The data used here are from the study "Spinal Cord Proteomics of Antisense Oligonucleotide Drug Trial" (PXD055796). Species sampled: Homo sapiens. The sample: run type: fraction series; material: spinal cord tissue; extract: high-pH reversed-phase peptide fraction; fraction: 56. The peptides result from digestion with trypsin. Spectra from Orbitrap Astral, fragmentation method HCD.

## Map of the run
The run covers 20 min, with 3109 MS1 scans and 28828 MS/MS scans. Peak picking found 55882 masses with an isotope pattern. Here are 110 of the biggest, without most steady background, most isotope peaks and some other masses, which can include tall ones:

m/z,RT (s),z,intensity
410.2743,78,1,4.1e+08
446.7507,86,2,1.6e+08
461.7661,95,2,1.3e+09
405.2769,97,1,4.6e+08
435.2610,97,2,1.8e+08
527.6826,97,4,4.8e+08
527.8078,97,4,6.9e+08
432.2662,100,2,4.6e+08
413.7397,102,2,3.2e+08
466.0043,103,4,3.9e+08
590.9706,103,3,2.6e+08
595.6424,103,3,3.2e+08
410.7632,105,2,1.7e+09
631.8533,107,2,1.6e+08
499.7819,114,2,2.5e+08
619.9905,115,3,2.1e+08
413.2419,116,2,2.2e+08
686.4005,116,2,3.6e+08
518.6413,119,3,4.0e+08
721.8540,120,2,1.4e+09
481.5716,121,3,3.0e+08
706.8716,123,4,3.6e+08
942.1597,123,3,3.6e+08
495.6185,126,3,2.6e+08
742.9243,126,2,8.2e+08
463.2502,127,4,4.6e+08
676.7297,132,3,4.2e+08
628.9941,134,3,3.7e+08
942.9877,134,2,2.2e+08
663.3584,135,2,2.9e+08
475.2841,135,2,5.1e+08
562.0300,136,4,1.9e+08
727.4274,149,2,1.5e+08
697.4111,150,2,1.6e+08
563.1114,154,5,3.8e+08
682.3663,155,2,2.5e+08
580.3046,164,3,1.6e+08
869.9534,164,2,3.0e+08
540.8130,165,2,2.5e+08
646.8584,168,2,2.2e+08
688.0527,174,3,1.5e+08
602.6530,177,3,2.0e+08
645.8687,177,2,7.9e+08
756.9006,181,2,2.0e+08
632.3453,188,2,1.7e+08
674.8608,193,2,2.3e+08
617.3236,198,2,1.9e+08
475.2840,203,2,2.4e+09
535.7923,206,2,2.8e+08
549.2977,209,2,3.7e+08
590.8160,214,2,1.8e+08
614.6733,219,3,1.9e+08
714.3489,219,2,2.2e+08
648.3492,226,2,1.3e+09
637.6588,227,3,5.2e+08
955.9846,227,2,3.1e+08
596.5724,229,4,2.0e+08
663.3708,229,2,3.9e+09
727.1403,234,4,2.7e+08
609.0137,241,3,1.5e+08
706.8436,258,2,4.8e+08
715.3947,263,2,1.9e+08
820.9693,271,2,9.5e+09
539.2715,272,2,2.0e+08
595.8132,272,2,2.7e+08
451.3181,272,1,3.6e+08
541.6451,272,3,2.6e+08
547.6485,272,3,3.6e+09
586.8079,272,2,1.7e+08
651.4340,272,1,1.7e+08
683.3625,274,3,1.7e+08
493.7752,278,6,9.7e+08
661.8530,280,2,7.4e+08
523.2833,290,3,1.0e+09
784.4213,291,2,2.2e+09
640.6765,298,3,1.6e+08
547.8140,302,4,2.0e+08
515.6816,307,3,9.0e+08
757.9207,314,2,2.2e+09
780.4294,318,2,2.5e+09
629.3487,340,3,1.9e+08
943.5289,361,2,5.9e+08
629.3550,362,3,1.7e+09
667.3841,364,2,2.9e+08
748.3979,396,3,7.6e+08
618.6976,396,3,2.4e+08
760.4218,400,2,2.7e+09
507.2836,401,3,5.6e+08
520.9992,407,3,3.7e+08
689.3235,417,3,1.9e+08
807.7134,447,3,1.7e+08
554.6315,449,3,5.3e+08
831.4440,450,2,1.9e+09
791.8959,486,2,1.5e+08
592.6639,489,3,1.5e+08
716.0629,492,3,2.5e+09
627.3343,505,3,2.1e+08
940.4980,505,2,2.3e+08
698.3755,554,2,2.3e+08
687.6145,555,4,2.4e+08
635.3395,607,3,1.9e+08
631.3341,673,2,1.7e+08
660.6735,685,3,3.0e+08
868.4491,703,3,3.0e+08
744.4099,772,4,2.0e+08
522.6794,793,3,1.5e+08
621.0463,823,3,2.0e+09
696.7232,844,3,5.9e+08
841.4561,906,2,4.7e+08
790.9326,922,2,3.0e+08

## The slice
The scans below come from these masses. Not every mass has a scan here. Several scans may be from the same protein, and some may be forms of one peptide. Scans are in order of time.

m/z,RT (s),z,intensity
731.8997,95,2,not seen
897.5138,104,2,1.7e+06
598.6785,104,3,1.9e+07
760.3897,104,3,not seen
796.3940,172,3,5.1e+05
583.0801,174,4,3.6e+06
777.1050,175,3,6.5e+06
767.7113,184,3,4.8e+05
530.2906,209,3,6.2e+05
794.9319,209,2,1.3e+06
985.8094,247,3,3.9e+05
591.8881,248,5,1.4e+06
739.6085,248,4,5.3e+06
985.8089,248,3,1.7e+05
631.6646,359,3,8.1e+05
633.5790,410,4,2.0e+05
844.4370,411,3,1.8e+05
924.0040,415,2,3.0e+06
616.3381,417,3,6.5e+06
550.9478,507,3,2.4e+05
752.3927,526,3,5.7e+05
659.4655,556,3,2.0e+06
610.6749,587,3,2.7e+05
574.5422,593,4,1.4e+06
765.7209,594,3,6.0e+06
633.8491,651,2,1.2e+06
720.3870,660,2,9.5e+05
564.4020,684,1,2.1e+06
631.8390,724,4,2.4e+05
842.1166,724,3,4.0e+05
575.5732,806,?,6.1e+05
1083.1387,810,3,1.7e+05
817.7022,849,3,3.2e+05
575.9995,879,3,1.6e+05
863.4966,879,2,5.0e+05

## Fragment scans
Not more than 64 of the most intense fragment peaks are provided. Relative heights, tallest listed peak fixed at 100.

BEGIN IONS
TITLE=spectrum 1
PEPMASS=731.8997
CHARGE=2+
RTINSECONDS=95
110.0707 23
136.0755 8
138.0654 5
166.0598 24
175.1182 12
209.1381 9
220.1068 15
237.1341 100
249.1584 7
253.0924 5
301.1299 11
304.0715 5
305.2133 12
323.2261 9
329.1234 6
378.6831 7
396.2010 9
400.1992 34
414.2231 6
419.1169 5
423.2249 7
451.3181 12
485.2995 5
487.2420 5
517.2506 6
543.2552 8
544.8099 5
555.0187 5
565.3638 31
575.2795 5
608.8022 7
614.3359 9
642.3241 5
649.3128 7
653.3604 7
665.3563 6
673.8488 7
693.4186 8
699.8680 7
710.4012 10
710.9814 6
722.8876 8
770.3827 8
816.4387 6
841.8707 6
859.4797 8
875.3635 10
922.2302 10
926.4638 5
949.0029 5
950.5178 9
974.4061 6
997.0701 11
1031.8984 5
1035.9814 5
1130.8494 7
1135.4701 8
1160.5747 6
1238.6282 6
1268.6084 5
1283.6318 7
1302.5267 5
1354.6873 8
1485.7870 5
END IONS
Candidates:
1. VHYLEQQNK[TMTpro] (99%)
Protein: Neurofilament medium polypeptide (NEFM, P07197)
Labelled peaks: 110.0707 imm H; 136.0755 imm Y; 209.1381 a2+; 237.1341 b2+; 301.1299 int HY; 305.2133 cleaved tag; 400.1992 b3+; 451.3181 y1+; 543.2552 int HYLE; 565.3638 y2+; 642.3241 b5+; 673.8488 y8-NH3++; 693.4186 y3+; 722.8876 prec-H2O++; 770.3827 b6+; 950.5178 y5+

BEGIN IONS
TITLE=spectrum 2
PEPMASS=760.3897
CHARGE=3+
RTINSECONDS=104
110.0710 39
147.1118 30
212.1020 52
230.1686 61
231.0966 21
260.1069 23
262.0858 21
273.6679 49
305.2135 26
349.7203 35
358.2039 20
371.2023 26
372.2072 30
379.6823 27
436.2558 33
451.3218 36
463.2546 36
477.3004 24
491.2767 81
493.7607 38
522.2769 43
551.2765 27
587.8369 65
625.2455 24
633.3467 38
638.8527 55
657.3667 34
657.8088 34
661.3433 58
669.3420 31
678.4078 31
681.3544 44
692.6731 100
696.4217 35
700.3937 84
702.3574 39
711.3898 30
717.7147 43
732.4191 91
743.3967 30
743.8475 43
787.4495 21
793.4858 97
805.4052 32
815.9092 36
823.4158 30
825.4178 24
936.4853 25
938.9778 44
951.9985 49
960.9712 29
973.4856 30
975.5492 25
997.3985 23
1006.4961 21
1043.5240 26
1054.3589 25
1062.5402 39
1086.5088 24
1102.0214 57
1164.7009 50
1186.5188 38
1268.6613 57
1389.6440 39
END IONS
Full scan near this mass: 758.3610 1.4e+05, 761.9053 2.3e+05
Candidates:
1. [TMTpro]-HSQTIDDPQC[Carbamidomethyl]PSGTK[TMTpro] (99%)
Protein: Collagen alpha-1(IV) chain (COL4A1, P02462)
Labelled peaks: 110.0710 imm H; 305.2135 cleaved tag; 371.2023 b4-NH3++; 436.2558 b5++; 451.3218 y1+; 493.7607 b6++; 551.2765 b7++; 657.3667 b3+; 678.4078 y4-H2O+; 696.4217 y4+; 743.8475 b10++; 793.4858 y5+; 936.4853 y6-NH3+

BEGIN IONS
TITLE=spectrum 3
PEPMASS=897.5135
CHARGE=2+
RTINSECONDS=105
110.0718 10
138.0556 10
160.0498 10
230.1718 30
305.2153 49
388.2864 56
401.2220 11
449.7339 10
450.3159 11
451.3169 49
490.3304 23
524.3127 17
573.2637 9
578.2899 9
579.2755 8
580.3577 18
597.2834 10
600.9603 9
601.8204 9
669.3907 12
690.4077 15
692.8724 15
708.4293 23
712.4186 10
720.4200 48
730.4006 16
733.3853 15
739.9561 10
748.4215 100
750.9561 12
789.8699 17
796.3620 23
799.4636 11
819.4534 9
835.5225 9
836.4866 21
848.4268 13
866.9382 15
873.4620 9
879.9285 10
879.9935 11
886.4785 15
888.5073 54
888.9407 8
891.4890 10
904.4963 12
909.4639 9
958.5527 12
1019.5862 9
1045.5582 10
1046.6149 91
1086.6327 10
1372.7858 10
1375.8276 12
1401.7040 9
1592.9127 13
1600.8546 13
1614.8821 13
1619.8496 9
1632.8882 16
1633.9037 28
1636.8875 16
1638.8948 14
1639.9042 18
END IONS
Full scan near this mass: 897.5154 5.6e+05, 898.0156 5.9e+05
Candidates:
1. EEGK[TMTpro]PLQQEK[TMTpro] (99%)
Protein: Neurofilament medium polypeptide (NEFM, P07197)
Labelled peaks: 305.2153 cleaved tag; 451.3169 y1+; 580.3577 y2+; 690.4077 y3-H2O+; 708.4293 y3+; 720.4200 a4+; 730.4006 b4-H2O+; 739.9561 y7++; 748.4215 b4+; 819.4534 y4-NH3+; 836.4866 y4+; 888.5073 prec-H2O++; 958.5527 b6+; 1046.6149 y6+; 1086.6327 b7+

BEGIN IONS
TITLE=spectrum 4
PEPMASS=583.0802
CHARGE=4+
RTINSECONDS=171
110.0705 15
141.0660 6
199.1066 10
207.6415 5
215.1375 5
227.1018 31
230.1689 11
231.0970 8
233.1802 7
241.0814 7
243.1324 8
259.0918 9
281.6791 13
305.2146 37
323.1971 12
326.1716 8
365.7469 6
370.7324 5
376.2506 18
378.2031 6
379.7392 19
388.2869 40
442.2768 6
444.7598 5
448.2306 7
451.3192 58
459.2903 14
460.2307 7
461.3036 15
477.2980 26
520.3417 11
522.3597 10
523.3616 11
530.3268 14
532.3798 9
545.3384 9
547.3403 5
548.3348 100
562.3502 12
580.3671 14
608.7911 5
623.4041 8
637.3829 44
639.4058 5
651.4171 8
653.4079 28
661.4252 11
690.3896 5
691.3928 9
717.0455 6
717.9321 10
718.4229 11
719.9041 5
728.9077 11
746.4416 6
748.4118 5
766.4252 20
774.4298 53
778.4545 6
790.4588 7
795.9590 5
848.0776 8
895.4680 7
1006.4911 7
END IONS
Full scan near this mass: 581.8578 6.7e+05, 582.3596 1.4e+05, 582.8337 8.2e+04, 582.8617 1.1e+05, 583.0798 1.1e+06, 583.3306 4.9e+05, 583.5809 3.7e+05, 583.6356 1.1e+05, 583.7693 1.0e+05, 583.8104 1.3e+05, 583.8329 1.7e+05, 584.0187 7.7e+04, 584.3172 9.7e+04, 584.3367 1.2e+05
Candidates:
1. [TMTpro]-ATAPEVK[TMTpro]EEEGEK[TMTpro] (99%)
Protein: Neurofilament medium polypeptide (NEFM, P07197)
Labelled peaks: 199.1066 int PE-CO; 227.1018 int PE; 231.0970 int EE-CO; 241.0814 int EE-H2O; 259.0918 int EE; 281.6791 y2-H2O++; 305.2146 cleaved tag; 326.1716 int PEV; 376.2506 b1+; 451.3192 y1+; 459.2903 b2-H2O+; 477.2980 b2+; 520.3417 a3+; 530.3268 b3-H2O+; 532.3798 int VK[TMTpro]; 548.3348 b3+; 562.3502 y2-H2O+; 580.3671 y2+; 637.3829 y3+; 653.4079 b7++; 691.3928 int K[TMTpro]EE; 719.9041 y7-H2O++; 728.9077 y7++; 748.4118 y4-H2O+; 766.4252 y4+; 774.4298 b5+; 790.4588 int EVK[TMTpro]E; 895.4680 y5+; 1006.4911 y6-H2O+

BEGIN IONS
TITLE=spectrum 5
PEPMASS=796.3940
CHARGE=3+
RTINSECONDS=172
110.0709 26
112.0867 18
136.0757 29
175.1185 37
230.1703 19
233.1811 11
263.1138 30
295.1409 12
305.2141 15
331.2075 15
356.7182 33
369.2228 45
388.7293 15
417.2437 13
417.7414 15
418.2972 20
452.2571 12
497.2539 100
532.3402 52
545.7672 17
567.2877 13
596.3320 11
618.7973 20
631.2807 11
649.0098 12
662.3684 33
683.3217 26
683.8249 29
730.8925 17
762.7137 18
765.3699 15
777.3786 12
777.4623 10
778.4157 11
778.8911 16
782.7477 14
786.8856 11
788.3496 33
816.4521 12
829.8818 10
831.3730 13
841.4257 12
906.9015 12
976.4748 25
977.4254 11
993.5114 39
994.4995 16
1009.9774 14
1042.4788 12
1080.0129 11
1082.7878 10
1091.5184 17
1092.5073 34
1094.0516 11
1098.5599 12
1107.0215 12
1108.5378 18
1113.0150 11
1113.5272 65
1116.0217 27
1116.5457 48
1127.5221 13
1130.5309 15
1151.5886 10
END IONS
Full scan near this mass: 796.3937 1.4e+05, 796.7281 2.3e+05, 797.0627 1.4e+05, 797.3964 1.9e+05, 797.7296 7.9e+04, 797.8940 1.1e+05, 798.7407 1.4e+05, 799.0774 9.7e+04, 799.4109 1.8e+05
Candidates:
1. [TMTpro]-LNPTYEEQDC[Carbamidomethyl]GPPGRPPR (99%)
Protein: SH2 domain-containing protein 5 (SH2D5, Q6ZV89)
Labelled peaks: 112.0867 imm R-NH3; 136.0757 imm Y; 175.1185 y1+; 305.2141 cleaved tag; 369.2228 y3+; 388.7293 y7++; 417.2437 y8++; 418.2972 b1+; 497.2539 y9++; 532.3402 b2+; 545.7672 y10-H2O++; 618.7973 y11++; 662.3684 y6-NH3+; 683.3217 y12++; 683.8249 y12++ 13C; 816.4521 y8-NH3+; 976.4748 y9-NH3+; 993.5114 y9+; 1009.9774 b15++; 1107.0215 b17++; 1108.5378 y10+; 1151.5886 b7+

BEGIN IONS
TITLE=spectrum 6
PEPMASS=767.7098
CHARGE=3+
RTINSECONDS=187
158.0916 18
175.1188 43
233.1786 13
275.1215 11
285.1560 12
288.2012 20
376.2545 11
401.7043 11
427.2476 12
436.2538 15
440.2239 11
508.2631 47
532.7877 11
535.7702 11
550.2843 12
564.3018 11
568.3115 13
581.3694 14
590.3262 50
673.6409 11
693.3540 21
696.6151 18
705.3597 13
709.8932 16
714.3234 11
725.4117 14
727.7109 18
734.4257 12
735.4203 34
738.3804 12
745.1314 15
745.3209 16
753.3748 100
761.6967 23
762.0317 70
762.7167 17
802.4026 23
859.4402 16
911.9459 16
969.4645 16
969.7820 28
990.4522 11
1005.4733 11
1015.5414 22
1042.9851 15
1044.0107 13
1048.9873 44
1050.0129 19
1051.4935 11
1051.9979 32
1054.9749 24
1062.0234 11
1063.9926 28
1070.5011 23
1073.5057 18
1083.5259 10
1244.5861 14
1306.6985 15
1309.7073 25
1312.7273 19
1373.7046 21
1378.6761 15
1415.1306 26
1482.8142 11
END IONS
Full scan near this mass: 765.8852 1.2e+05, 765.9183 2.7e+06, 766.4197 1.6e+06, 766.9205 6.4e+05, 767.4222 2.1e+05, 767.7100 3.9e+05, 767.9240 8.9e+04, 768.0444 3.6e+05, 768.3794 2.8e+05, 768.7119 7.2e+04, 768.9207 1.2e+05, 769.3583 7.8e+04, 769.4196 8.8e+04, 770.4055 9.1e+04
Candidates:
1. [TMTpro]-MQEFR[Deamidated]SSDGRPDSGGTLR (35%)
Protein: Afadin (AFDN, P55196), if the peptide is right
Labelled peaks: 158.0916 y1-NH3+; 175.1188 y1+; 288.2012 y2+; 401.7043 y8++; 436.2538 b1+; 508.2631 y10++; 590.3262 y6+; 693.3540 b3+; 705.3597 y7+; 761.6967 prec-H2O+++; 762.0317 prec-NH3+++; 802.4026 y8+; 1015.5414 y10+; 1063.9926 b17++

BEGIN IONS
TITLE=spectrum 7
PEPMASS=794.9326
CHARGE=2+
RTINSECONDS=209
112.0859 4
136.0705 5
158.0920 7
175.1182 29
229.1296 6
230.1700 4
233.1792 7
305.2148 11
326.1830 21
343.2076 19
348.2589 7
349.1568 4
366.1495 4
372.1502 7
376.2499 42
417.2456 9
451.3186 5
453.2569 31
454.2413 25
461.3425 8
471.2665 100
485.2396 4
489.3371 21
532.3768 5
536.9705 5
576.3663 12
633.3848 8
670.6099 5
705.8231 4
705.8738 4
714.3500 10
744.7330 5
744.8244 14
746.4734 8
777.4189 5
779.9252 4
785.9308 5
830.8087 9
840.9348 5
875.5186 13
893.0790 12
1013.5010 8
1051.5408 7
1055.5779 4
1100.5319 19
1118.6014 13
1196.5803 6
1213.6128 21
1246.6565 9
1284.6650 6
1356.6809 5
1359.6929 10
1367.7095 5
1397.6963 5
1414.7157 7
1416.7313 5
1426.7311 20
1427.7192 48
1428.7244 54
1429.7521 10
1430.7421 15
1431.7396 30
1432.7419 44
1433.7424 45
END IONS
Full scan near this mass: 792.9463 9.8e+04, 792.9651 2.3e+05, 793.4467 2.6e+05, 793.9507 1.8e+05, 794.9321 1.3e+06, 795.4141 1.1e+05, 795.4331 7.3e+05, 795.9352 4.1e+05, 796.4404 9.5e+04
Candidates:
1. [TMTpro]-AISGLEQDQPAR (99%)
Protein: Zinc finger protein ZPR1 (ZPR1, O75312)
Labelled peaks: 112.0859 imm R-NH3; 158.0920 y1-NH3+; 175.1182 y1+; 229.1296 y2-NH3+; 305.2148 cleaved tag; 326.1830 y3-NH3+; 343.2076 y3+; 348.2589 a1+; 372.1502 int QDQ; 376.2499 b1+; 453.2569 y4-H2O+; 454.2413 y4-NH3+; 461.3425 a2+; 471.2665 y4+; 489.3371 b2+; 576.3663 b3+; 633.3848 b4+; 714.3500 y6+; 746.4734 b5+; 785.9308 prec-H2O++; 875.5186 b6+; 1013.5010 y9+; 1100.5319 y10+; 1118.6014 b8+; 1196.5803 y11-NH3+; 1213.6128 y11+; 1246.6565 b9+

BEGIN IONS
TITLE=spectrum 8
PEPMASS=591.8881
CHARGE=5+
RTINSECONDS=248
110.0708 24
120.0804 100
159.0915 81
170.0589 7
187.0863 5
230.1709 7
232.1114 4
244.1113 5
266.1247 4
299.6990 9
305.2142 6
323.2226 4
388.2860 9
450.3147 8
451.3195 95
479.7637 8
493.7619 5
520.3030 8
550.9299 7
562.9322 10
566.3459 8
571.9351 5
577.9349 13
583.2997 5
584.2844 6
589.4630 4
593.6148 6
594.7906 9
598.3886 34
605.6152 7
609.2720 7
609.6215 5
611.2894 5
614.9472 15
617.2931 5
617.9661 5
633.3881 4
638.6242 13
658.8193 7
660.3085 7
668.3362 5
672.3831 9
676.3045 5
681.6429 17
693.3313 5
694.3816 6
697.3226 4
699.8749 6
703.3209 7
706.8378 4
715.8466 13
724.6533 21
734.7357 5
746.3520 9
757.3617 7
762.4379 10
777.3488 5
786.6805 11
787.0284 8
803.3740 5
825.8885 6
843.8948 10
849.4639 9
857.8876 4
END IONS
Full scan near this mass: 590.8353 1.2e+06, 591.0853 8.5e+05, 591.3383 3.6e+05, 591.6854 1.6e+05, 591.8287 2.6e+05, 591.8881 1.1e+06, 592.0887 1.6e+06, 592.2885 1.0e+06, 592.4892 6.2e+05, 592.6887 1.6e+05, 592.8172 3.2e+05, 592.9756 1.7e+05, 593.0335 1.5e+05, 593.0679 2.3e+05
Candidates:
1. [TMTpro]-SQLESHSDQNM[Oxidation]HQAEEWFK[TMTpro] (98%)
Protein: Neurofilament medium polypeptide (NEFM, P07197)
Labelled peaks: 110.0708 imm H; 120.0804 imm F; 159.0915 imm W; 266.1247 int HQ; 299.6990 y2++; 305.2142 cleaved tag; 451.3195 y1+; 493.7619 b6++; 520.3030 b2+; 594.7906 b8++; 598.3886 y2+; 614.9472 b13+++; 633.3881 b3+; 638.6242 b14+++; 658.8193 b9++; 681.6429 b15+++; 706.8378 b10-H2O++; 715.8466 b10++; 724.6533 b16+++; 762.4379 b4+; 786.6805 b17+++; 849.4639 b5+; 857.8876 b12++

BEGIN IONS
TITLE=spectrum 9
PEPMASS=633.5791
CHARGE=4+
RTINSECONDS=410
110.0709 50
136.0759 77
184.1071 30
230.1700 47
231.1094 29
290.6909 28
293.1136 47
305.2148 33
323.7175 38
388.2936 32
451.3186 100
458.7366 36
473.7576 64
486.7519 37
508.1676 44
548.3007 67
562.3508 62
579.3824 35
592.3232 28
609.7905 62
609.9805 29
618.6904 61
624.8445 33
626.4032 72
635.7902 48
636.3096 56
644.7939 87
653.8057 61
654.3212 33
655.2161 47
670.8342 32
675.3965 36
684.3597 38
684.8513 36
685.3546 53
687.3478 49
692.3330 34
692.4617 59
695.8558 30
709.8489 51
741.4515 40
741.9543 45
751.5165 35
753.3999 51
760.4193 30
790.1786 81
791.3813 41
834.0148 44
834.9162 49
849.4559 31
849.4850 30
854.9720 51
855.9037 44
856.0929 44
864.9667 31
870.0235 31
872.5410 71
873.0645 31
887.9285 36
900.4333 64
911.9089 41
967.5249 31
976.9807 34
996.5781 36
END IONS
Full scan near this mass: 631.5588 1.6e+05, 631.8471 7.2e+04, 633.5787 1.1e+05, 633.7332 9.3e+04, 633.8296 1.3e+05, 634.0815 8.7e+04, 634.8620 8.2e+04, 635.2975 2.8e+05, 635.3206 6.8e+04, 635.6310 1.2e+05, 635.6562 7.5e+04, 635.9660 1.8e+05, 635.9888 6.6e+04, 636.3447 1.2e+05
Candidates:
1. [TMTpro]-AGDFHRN[Deamidated]DSIYEELQK[TMTpro] (90%)
Protein: Bis(5'-adenosyl)-triphosphatase (FHIT, P49789)
Labelled peaks: 110.0709 imm H; 136.0759 imm Y; 305.2148 cleaved tag; 451.3186 y1+; 548.3007 b3+; 562.3508 y2-NH3+; 579.3824 y2+; 609.7905 b8++; 644.7939 b9-NH3++; 692.4617 y3+; 709.8489 b10++; 791.3813 b11++; 855.9037 b12++; 911.9089 b13-NH3++; 976.9807 b14++

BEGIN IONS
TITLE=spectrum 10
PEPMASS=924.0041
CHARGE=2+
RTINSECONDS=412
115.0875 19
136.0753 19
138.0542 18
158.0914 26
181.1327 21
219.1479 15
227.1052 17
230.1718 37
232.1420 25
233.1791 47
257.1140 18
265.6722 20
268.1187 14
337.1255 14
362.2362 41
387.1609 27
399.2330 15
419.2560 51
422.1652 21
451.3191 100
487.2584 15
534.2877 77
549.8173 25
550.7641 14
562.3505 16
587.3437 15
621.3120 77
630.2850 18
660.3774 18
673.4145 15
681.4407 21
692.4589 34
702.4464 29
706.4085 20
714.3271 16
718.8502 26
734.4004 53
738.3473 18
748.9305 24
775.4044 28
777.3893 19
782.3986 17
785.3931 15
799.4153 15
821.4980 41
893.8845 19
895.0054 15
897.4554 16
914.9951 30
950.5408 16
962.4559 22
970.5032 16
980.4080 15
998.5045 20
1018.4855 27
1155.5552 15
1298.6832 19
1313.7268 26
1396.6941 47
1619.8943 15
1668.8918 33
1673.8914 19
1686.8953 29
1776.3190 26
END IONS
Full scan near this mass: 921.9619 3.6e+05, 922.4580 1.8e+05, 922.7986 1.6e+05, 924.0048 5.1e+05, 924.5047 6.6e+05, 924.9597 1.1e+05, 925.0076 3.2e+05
Candidates:
1. [TMTpro]-NDSIYEELQK[TMTpro] (99%)
Protein: Bis(5'-adenosyl)-triphosphatase (FHIT, P49789)
Labelled peaks: 136.0753 imm Y; 419.2560 b1+; 451.3191 y1+; 534.2877 b2+; 562.3505 y2-NH3+; 621.3120 b3+; 692.4589 y3+; 706.4085 a4+; 734.4004 b4+; 821.4980 y4+; 897.4554 b5+; 914.9951 prec-H2O++; 950.5408 y5+; 1155.5552 b7+; 1313.7268 y8+; 1396.6941 b9+

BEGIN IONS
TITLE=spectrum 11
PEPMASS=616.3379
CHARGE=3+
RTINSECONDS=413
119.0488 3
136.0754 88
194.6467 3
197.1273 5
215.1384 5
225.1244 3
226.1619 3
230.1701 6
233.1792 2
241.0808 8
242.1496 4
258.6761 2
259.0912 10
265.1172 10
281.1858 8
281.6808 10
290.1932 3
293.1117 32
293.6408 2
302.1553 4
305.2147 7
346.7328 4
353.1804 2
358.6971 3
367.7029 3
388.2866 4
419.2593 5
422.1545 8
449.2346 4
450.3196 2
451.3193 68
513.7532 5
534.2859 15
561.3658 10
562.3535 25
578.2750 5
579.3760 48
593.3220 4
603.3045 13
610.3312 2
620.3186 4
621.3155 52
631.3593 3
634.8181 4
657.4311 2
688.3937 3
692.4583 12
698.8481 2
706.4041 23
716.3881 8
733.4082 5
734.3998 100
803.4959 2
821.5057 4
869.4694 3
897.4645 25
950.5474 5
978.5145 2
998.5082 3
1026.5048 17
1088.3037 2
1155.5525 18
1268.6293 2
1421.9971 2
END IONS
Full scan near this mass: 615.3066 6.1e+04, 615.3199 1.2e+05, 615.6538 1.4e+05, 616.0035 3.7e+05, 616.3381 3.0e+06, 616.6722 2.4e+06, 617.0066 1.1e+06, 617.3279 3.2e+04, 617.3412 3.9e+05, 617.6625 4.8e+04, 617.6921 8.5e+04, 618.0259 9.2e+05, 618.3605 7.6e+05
The same neutral mass as scan 10, at another charge and at about the same time. The peaks in common include that scan's b3+, b4+, b5+, b7+, y1+, y3+, y4+ and y5+.
Candidates:
1. [TMTpro]-NDSIYEELQK[TMTpro] (99%)
Protein: Bis(5'-adenosyl)-triphosphatase (FHIT, P49789)
Labelled peaks: 136.0754 imm Y; 226.1619 y1++; 241.0808 int EE-H2O; 242.1496 int LQ; 259.0912 int EE; 265.1172 int YE-CO; 281.6808 y2-NH3++; 290.1932 y2++; 293.1117 int YE; 305.2147 cleaved tag; 346.7328 y3++; 419.2593 b1+; 422.1545 int YEE; 451.3193 y1+; 534.2859 b2+; 561.3658 y2-H2O+; 562.3535 y2-NH3+; 579.3760 y2+; 593.3220 a3+; 603.3045 b3-H2O+; 610.3312 prec-H2O+++; 621.3155 b3+; 692.4583 y3+; 706.4041 a4+; 716.3881 b4-H2O+; 734.3998 b4+; 803.4959 y4-H2O+; 821.5057 y4+; 869.4694 a5+; 897.4645 b5+; 950.5474 y5+; 998.5082 a6+; 1026.5048 b6+; 1155.5525 b7+; 1268.6293 b8+

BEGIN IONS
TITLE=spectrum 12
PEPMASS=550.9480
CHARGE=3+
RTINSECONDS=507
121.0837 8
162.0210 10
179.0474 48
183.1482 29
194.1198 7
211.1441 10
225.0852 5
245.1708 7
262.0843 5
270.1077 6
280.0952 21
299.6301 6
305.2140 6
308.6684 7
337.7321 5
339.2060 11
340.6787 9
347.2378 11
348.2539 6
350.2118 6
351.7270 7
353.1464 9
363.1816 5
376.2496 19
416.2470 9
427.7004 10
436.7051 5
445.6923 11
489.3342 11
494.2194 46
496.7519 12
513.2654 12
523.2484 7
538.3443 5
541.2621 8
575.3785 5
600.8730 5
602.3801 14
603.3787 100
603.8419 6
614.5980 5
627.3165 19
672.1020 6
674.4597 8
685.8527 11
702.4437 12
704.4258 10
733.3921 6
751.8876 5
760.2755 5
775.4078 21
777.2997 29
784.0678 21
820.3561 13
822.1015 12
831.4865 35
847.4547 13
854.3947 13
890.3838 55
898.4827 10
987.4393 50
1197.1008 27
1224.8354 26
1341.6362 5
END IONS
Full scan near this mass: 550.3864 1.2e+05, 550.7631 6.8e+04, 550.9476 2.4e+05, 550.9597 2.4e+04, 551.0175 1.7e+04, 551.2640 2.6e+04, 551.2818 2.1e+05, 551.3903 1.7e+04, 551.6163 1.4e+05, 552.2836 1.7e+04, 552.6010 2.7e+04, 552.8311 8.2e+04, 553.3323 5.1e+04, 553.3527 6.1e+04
Candidates:
1. [TMTpro]-ALNVEPDGTGLTC[Carbamidomethyl] (99%)
Protein: Peroxiredoxin-5, mitochondrial (PRDX5, P30044)
Labelled peaks: 179.0474 y1+; 262.0843 y2-H2O+; 270.1077 int PDG; 280.0952 y2+; 305.2140 cleaved tag; 348.2539 a1+; 376.2496 b1+; 489.3342 b2+; 541.2621 int PDGTGL; 575.3785 a3+; 603.3787 b3+; 702.4437 b4+; 831.4865 b5+

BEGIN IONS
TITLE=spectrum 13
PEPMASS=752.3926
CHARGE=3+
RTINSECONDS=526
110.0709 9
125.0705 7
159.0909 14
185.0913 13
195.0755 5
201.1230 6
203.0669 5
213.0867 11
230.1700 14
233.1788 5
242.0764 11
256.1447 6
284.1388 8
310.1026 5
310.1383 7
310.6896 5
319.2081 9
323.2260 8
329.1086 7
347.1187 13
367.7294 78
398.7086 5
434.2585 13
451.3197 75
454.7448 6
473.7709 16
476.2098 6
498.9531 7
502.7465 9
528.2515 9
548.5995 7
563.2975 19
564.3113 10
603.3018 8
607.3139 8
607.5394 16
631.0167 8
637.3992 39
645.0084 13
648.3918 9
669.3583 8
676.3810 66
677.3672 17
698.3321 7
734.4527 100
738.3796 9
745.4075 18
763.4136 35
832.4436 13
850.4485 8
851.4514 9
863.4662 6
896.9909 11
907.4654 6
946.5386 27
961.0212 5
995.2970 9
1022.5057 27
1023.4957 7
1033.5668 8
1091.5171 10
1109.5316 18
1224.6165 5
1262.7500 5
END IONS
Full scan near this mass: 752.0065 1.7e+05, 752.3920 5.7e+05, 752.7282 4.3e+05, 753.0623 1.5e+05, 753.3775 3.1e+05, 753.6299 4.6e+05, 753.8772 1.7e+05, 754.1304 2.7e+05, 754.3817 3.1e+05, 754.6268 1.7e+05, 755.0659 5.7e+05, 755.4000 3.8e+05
Candidates:
1. [TMTpro]-EELSSGDSLSPDPWK[TMTpro] (99%)
Protein: Afadin (AFDN, P55196)
Labelled peaks: 159.0909 imm W; 185.0913 int SP; 201.1230 int LS; 203.0669 int DS; 213.0867 int PD; 256.1447 int PW-CO; 284.1388 int PW; 310.1383 int PDP; 310.6896 y2-NH3++; 319.2081 y2++; 347.1187 int SSGD; 367.7294 y3++; 434.2585 b1+; 451.3197 y1+; 473.7709 y5++; 563.2975 b2+; 637.3992 y2+; 648.3918 a3+; 676.3810 b3+; 734.4527 y3+; 738.3796 y11-NH3++; 745.4075 b4-H2O+; 763.4136 b4+; 832.4436 b5-H2O+; 850.4485 b5+; 907.4654 b6+; 946.5386 y5+; 1022.5057 b7+; 1033.5668 y6+; 1091.5171 b8-H2O+; 1109.5316 b8+

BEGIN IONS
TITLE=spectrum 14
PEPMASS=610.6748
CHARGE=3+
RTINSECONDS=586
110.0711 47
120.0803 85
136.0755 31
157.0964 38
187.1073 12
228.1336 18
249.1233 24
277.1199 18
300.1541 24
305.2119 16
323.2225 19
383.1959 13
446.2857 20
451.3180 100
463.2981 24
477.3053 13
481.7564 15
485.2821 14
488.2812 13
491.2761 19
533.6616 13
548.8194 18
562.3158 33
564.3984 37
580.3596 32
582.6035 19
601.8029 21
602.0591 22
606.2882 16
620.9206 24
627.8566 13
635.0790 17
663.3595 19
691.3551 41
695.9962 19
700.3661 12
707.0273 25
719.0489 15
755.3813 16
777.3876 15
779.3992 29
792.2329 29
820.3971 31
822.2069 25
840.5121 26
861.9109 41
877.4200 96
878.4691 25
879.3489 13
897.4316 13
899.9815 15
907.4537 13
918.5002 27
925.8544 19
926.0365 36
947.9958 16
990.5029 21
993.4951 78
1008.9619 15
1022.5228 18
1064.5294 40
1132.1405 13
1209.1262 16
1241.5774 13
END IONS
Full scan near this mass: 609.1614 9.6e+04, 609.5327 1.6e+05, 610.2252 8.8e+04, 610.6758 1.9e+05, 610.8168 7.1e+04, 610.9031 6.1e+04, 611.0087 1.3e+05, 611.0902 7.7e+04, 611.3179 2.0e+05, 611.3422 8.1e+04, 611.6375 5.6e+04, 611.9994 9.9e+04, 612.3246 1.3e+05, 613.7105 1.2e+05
Candidates:
1. [TMTpro]-ADAEEGIFEIK[TMTpro] (99%)
Protein: TBC1 domain family member 2A (TBC1D2, Q9BYX2)
Labelled peaks: 120.0803 imm F; 300.1541 int EGI; 305.2119 cleaved tag; 451.3180 y1+; 477.3053 y5++; 491.2761 b2+; 562.3158 b3+; 564.3984 y2+; 663.3595 a4+; 691.3551 b4+; 820.3971 b5+; 840.5121 y4+; 877.4200 b6+; 990.5029 b7+

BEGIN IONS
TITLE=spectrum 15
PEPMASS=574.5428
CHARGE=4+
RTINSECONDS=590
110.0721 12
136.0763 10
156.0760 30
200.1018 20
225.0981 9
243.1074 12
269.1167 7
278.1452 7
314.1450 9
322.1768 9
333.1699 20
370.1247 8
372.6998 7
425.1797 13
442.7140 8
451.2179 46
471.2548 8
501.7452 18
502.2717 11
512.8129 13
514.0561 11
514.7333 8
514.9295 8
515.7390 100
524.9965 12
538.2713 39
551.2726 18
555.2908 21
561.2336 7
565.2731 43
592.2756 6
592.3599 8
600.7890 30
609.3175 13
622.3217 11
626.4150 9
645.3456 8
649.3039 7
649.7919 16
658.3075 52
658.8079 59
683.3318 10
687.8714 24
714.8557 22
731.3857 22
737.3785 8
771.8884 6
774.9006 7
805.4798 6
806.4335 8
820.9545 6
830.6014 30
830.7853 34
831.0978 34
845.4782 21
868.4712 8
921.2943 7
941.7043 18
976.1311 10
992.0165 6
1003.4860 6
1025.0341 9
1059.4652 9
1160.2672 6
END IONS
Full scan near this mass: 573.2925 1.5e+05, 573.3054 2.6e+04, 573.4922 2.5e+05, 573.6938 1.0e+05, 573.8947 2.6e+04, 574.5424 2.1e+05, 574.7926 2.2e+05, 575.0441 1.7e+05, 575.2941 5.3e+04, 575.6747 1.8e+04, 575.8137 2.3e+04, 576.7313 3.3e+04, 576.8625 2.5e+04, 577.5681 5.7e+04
Candidates:
1. [TMTpro]-SNHEEEVADLLAQIQASH (99%)
Protein: Neurofilament medium polypeptide (NEFM, P07197)
Labelled peaks: 110.0721 imm H; 156.0760 y1+; 200.1018 int AQ; 225.0981 y2-H2O+; 243.1074 y2+; 278.1452 y5++; 314.1450 y3+; 322.1768 b3++; 333.1699 y6-H2O++; 425.1797 y4-NH3+; 451.2179 b5++; 515.7390 b6++; 555.2908 y5+; 565.2731 b7++; 592.2756 b8-NH3++; 600.7890 b8++; 649.3039 b9-H2O++; 649.7919 b9-NH3++; 658.3075 b9++; 658.8079 b9++ 13C; 714.8557 b10++

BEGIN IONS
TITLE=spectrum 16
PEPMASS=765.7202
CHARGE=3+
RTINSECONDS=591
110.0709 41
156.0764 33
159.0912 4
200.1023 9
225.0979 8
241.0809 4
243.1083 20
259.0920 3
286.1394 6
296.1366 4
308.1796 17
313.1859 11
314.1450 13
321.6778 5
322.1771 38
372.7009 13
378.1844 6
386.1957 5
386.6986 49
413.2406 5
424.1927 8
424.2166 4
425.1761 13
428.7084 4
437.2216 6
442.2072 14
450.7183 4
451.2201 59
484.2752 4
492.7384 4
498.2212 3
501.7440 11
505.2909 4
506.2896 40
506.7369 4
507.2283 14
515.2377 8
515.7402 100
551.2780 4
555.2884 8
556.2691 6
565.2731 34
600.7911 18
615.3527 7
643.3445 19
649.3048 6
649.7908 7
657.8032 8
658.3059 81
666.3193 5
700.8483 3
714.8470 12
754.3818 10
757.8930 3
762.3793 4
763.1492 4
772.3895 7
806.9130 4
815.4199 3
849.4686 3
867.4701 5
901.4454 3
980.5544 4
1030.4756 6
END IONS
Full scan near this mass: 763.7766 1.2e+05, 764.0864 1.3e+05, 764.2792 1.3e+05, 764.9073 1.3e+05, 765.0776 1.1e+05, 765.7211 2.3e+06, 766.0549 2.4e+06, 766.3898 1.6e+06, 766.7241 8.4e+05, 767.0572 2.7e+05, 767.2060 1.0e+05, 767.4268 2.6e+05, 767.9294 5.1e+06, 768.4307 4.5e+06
Same neutral mass as scan 15, in a different charge state and at about the same time. The peaks in common include that scan's b7++, b8++, b9++, b10++, y1+, y2+, y3+ and y5+.
Candidates:
1. [TMTpro]-SNHEEEVADLLAQIQASH (99%)
Protein: Neurofilament medium polypeptide (NEFM, P07197)
Labelled peaks: 110.0709 imm H; 156.0764 y1+; 200.1023 int AQ; 225.0979 y2-H2O+; 241.0809 int EE-H2O; 243.1083 y2+; 259.0920 int EE; 286.1394 int VAD; 296.1366 y3-H2O+; 313.1859 int LAQ; 314.1450 y3+; 322.1771 b3++; 378.1844 b4-NH3++; 386.6986 b4++; 413.2406 int ADLL; 424.1927 y4-H2O+; 425.1761 y4-NH3+; 442.2072 y4+; 451.2201 b5++; 506.2896 b2+; 506.7369 b6-H2O++; 507.2283 b6-NH3++; 515.7402 b6++; 555.2884 y5+; 556.2691 b7-H2O++; 565.2731 b7++; 600.7911 b8++; 615.3527 a3+; 643.3445 b3+; 649.3048 b9-H2O++; 649.7908 b9-NH3++; 658.3059 b9++; 666.3193 y6-NH3+; 714.8470 b10++; 754.3818 y7+; 762.3793 y14++; 772.3895 b4+; 806.9130 b12++; 867.4701 y8+; 980.5544 y9+; 1030.4756 b6+

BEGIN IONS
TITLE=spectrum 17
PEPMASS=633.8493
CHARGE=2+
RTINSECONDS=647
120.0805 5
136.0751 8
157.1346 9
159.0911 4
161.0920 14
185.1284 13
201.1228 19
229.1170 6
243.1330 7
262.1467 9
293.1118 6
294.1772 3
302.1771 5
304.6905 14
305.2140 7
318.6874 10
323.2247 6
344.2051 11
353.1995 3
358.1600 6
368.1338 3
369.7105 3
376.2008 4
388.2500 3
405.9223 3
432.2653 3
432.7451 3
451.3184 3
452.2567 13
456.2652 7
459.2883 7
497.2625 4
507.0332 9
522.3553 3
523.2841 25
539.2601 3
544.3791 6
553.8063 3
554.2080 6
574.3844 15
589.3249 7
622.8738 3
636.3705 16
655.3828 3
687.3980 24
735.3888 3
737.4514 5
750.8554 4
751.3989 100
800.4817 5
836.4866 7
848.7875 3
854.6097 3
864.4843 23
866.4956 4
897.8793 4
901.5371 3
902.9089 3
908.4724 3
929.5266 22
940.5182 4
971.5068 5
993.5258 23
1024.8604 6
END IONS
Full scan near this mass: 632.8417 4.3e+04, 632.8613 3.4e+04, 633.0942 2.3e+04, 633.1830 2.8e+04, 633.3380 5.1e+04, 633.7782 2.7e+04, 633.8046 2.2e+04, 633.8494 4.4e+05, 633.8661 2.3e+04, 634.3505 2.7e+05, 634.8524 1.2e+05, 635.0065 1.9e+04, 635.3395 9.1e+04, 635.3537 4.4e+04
Candidates:
1. [TMTpro]-M[Oxidation]ALDIEIAA (99%)
Protein: Neurofilament medium polypeptide (NEFM, P07197) (or a close relative)
Labelled peaks: 161.0920 y2+; 305.2140 cleaved tag; 358.1600 int DIE; 459.2883 b2-CH4SO+; 523.2841 b2+; 636.3705 b3+; 687.3980 b4-CH4SO+; 751.3989 b4+; 800.4817 b5-CH4SO+; 836.4866 a5+; 864.4843 b5+; 929.5266 b6-CH4SO+; 993.5258 b6+

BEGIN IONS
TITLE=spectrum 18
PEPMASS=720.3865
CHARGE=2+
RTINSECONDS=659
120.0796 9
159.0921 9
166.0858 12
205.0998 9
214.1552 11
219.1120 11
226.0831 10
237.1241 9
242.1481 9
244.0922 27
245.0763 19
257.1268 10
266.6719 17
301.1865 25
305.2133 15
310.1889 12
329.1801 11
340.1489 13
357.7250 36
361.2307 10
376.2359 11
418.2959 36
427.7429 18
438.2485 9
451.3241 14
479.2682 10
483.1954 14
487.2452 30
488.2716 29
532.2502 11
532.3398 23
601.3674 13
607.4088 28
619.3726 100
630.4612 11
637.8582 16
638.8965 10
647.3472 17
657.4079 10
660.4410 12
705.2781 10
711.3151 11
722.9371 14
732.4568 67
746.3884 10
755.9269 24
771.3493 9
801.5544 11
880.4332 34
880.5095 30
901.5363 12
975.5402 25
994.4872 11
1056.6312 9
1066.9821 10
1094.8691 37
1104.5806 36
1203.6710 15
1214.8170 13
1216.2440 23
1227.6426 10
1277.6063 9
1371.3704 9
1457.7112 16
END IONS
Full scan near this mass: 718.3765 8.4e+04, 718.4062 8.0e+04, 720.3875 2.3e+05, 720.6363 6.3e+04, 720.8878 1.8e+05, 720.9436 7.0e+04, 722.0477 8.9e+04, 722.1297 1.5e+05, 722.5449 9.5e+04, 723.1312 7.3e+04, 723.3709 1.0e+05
Candidates:
1. [TMTpro]-VQSLQDEVAF (99%)
Protein: Neurofilament medium polypeptide (NEFM, P07197)
Labelled peaks: 120.0796 imm F; 166.0858 y1+; 219.1120 y2-H2O+; 237.1241 y2+; 305.2133 cleaved tag; 329.1801 int QSL; 532.3398 b2+; 601.3674 b3-H2O+; 619.3726 b3+; 732.4568 b4+; 975.5402 b6+; 1104.5806 b7+

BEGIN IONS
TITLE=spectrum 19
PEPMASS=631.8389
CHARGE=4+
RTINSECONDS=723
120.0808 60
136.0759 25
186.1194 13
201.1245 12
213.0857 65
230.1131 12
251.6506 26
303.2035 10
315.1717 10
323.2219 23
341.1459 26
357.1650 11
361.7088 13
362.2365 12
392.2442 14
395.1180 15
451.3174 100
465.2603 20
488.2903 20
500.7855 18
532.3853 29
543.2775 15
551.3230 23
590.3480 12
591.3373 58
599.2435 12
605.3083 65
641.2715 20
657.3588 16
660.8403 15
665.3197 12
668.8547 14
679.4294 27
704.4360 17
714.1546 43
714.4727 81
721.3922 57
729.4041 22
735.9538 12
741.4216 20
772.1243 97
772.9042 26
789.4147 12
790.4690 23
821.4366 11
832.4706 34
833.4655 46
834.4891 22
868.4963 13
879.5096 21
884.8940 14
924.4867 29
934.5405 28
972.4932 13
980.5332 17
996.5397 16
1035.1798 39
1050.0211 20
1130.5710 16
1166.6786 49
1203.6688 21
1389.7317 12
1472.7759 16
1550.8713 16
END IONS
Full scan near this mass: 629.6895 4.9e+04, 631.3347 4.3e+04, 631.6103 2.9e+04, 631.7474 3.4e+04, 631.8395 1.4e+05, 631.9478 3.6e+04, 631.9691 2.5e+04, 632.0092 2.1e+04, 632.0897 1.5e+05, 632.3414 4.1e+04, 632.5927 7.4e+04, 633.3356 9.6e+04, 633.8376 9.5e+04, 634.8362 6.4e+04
Candidates:
1. [TMTpro]-SQALEFPDQPDIAEDLK[TMTpro] (99%)
Protein: Calcium/calmodulin-dependent protein kinase kinase 2 (CAMKK2, Q96RR4)
Labelled peaks: 120.0808 imm F; 341.1459 int PDQ; 392.2442 b1+; 451.3174 y1+; 488.2903 y6-NH3++; 591.3373 b3+; 641.2715 int PDIAED; 679.4294 y3+; 772.9042 y11++; 790.4690 y4-H2O+; 833.4655 b5+; 879.5096 y5+; 980.5332 b6+

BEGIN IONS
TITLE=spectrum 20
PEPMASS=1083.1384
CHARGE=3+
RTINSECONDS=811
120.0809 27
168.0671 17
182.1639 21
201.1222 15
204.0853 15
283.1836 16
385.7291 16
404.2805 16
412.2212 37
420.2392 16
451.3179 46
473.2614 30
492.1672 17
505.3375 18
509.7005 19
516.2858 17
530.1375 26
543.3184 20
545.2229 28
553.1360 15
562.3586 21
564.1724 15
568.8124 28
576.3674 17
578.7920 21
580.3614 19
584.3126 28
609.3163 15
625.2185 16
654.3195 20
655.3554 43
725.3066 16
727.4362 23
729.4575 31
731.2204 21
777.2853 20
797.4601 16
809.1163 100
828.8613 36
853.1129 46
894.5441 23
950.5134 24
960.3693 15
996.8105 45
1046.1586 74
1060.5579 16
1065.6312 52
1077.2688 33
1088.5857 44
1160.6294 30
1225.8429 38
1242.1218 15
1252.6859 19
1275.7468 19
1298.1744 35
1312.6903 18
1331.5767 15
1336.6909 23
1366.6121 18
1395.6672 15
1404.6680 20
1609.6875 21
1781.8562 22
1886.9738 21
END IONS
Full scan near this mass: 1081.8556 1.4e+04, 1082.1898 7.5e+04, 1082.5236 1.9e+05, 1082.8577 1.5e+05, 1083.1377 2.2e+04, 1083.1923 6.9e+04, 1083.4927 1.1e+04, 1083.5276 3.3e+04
Candidates: unidentified

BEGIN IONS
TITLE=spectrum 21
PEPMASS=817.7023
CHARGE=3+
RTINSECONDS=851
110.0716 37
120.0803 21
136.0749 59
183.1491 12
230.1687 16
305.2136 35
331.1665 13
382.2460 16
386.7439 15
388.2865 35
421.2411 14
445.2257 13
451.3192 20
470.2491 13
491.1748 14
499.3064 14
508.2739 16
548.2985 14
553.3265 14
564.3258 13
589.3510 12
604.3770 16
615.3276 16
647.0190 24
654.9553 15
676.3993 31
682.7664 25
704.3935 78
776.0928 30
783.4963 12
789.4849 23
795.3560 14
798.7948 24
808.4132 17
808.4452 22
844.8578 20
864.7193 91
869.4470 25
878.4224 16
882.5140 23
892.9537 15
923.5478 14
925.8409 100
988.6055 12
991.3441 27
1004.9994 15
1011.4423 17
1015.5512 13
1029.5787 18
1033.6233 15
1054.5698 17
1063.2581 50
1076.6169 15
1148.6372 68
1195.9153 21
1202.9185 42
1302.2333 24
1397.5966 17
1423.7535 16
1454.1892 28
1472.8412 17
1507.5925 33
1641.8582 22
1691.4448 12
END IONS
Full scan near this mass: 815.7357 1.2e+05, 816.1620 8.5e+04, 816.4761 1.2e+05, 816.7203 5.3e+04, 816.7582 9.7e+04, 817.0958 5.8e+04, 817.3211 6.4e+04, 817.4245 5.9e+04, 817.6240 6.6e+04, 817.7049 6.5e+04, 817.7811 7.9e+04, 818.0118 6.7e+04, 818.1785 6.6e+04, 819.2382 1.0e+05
Candidates:
1. [TMTpro]-NESC[Carbamidomethyl]SENYTTDFIYQLY (35%)
Protein: ATP-dependent 6-phosphofructokinase, platelet type (PFKP, Q01813), if the peptide is right
Labelled peaks: 120.0803 imm F; 136.0749 imm Y; 305.2136 cleaved tag; 548.2985 b2+; 795.3560 b4+; 1011.4423 b6+

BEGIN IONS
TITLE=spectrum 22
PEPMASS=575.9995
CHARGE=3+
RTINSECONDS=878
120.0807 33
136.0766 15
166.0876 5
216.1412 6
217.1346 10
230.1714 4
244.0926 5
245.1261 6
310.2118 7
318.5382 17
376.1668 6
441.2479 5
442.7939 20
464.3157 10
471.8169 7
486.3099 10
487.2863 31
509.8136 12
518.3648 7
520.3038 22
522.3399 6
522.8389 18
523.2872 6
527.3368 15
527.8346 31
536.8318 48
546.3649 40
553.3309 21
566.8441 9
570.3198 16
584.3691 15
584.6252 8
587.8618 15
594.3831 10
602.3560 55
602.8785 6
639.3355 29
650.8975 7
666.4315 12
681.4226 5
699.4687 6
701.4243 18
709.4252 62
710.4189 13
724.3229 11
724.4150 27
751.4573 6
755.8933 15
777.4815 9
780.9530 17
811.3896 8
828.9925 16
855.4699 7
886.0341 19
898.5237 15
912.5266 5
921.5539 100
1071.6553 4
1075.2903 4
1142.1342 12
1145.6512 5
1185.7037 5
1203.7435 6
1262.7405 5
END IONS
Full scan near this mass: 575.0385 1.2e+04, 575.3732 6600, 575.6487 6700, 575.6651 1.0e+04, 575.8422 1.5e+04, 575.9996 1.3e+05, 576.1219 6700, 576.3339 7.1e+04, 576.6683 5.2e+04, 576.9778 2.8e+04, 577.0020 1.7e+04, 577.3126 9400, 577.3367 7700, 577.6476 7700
Candidates:
1. [TMTpro]-K[TMTpro]FSTMPFLF (98%)
Protein: Collagen alpha-1(IV) chain (COL4A1, P02462)
Labelled peaks: 120.0807 imm F; 166.0876 y1+; 376.1668 int MPF; 442.7939 b2++; 486.3099 b3++; 523.2872 y4+; 527.8346 b4-H2O++; 536.8318 b4++; 570.3198 prec-NH3+++; 602.3560 b5++; 724.4150 b7++; 780.9530 b8++; 1185.7037 b5-H2O+

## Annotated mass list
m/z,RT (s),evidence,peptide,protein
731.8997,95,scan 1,VHYLEQQNK[TMTpro],NEFM
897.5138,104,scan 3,EEGK[TMTpro]PLQQEK[TMTpro],NEFM
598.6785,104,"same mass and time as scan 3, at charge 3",EEGK[TMTpro]PLQQEK[TMTpro],NEFM
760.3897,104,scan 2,[TMTpro]-HSQTIDDPQC[Carbamidomethyl]PSGTK[TMTpro],COL4A1
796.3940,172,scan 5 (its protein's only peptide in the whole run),[TMTpro]-LNPTYEEQDC[Carbamidomethyl]GPPGRPPR,SH2D5 (rests on one peptide)
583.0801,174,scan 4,[TMTpro]-ATAPEVK[TMTpro]EEEGEK[TMTpro],NEFM
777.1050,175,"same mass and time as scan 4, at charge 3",[TMTpro]-ATAPEVK[TMTpro]EEEGEK[TMTpro],NEFM
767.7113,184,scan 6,[TMTpro]-MQEFR[Deamidated]SSDGRPDSGGTLR (only a guess),"AFDN, if the peptide is right"
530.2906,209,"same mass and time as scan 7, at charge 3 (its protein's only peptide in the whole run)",[TMTpro]-AISGLEQDQPAR,ZPR1 (rests on one peptide)
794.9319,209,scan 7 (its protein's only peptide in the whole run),[TMTpro]-AISGLEQDQPAR,ZPR1 (rests on one peptide)
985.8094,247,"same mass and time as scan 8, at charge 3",[TMTpro]-SQLESHSDQNM[Oxidation]HQAEEWFK[TMTpro],NEFM
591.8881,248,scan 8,[TMTpro]-SQLESHSDQNM[Oxidation]HQAEEWFK[TMTpro],NEFM
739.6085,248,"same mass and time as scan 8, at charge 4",[TMTpro]-SQLESHSDQNM[Oxidation]HQAEEWFK[TMTpro],NEFM
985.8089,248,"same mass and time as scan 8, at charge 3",[TMTpro]-SQLESHSDQNM[Oxidation]HQAEEWFK[TMTpro],NEFM
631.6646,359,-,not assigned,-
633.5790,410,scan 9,[TMTpro]-AGDFHRN[Deamidated]DSIYEELQK[TMTpro],FHIT
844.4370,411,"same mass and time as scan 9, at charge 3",[TMTpro]-AGDFHRN[Deamidated]DSIYEELQK[TMTpro],FHIT
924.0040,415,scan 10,[TMTpro]-NDSIYEELQK[TMTpro],FHIT
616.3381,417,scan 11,[TMTpro]-NDSIYEELQK[TMTpro],FHIT
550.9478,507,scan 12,[TMTpro]-ALNVEPDGTGLTC[Carbamidomethyl],PRDX5
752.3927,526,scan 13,[TMTpro]-EELSSGDSLSPDPWK[TMTpro],AFDN
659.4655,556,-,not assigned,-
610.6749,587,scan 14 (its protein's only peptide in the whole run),[TMTpro]-ADAEEGIFEIK[TMTpro],TBC1D2 (rests on one peptide)
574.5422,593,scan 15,[TMTpro]-SNHEEEVADLLAQIQASH,NEFM
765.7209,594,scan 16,[TMTpro]-SNHEEEVADLLAQIQASH,NEFM
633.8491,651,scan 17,[TMTpro]-M[Oxidation]ALDIEIAA,NEFM (or a close relative)
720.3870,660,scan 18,[TMTpro]-VQSLQDEVAF,NEFM
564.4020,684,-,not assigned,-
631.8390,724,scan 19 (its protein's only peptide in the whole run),[TMTpro]-SQALEFPDQPDIAEDLK[TMTpro],CAMKK2 (rests on one peptide)
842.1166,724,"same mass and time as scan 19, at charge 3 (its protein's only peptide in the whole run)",[TMTpro]-SQALEFPDQPDIAEDLK[TMTpro],CAMKK2 (rests on one peptide)
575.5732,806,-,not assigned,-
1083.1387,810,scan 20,not assigned,-
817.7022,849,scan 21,[TMTpro]-NESC[Carbamidomethyl]SENYTTDFIYQLY (only a guess),"PFKP, if the peptide is right"
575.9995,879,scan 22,[TMTpro]-K[TMTpro]FSTMPFLF,COL4A1
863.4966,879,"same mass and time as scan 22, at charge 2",[TMTpro]-K[TMTpro]FSTMPFLF,COL4A1

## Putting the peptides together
- Scans 1, 3, 4, 8, 15, 16, 17 and 18: 7 peptides of Neurofilament medium polypeptide (NEFM, P07197). These scans cover residues 119-127, 224-233, 236-253, 275-293, 392-400, 515-527 and 763-772 of its 916 residues. 1 of the peptides could also come from a close relative.
- Scans 2 and 22: 2 peptides of Collagen alpha-1(IV) chain (COL4A1, P02462). These scans cover residues 1451-1465 and 1496-1504 of its 1669 residues.
- Scans 9, 10 and 11: 2 peptides of Bis(5'-adenosyl)-triphosphatase (FHIT, P49789). These scans cover residues 104-119 of its 147 residues.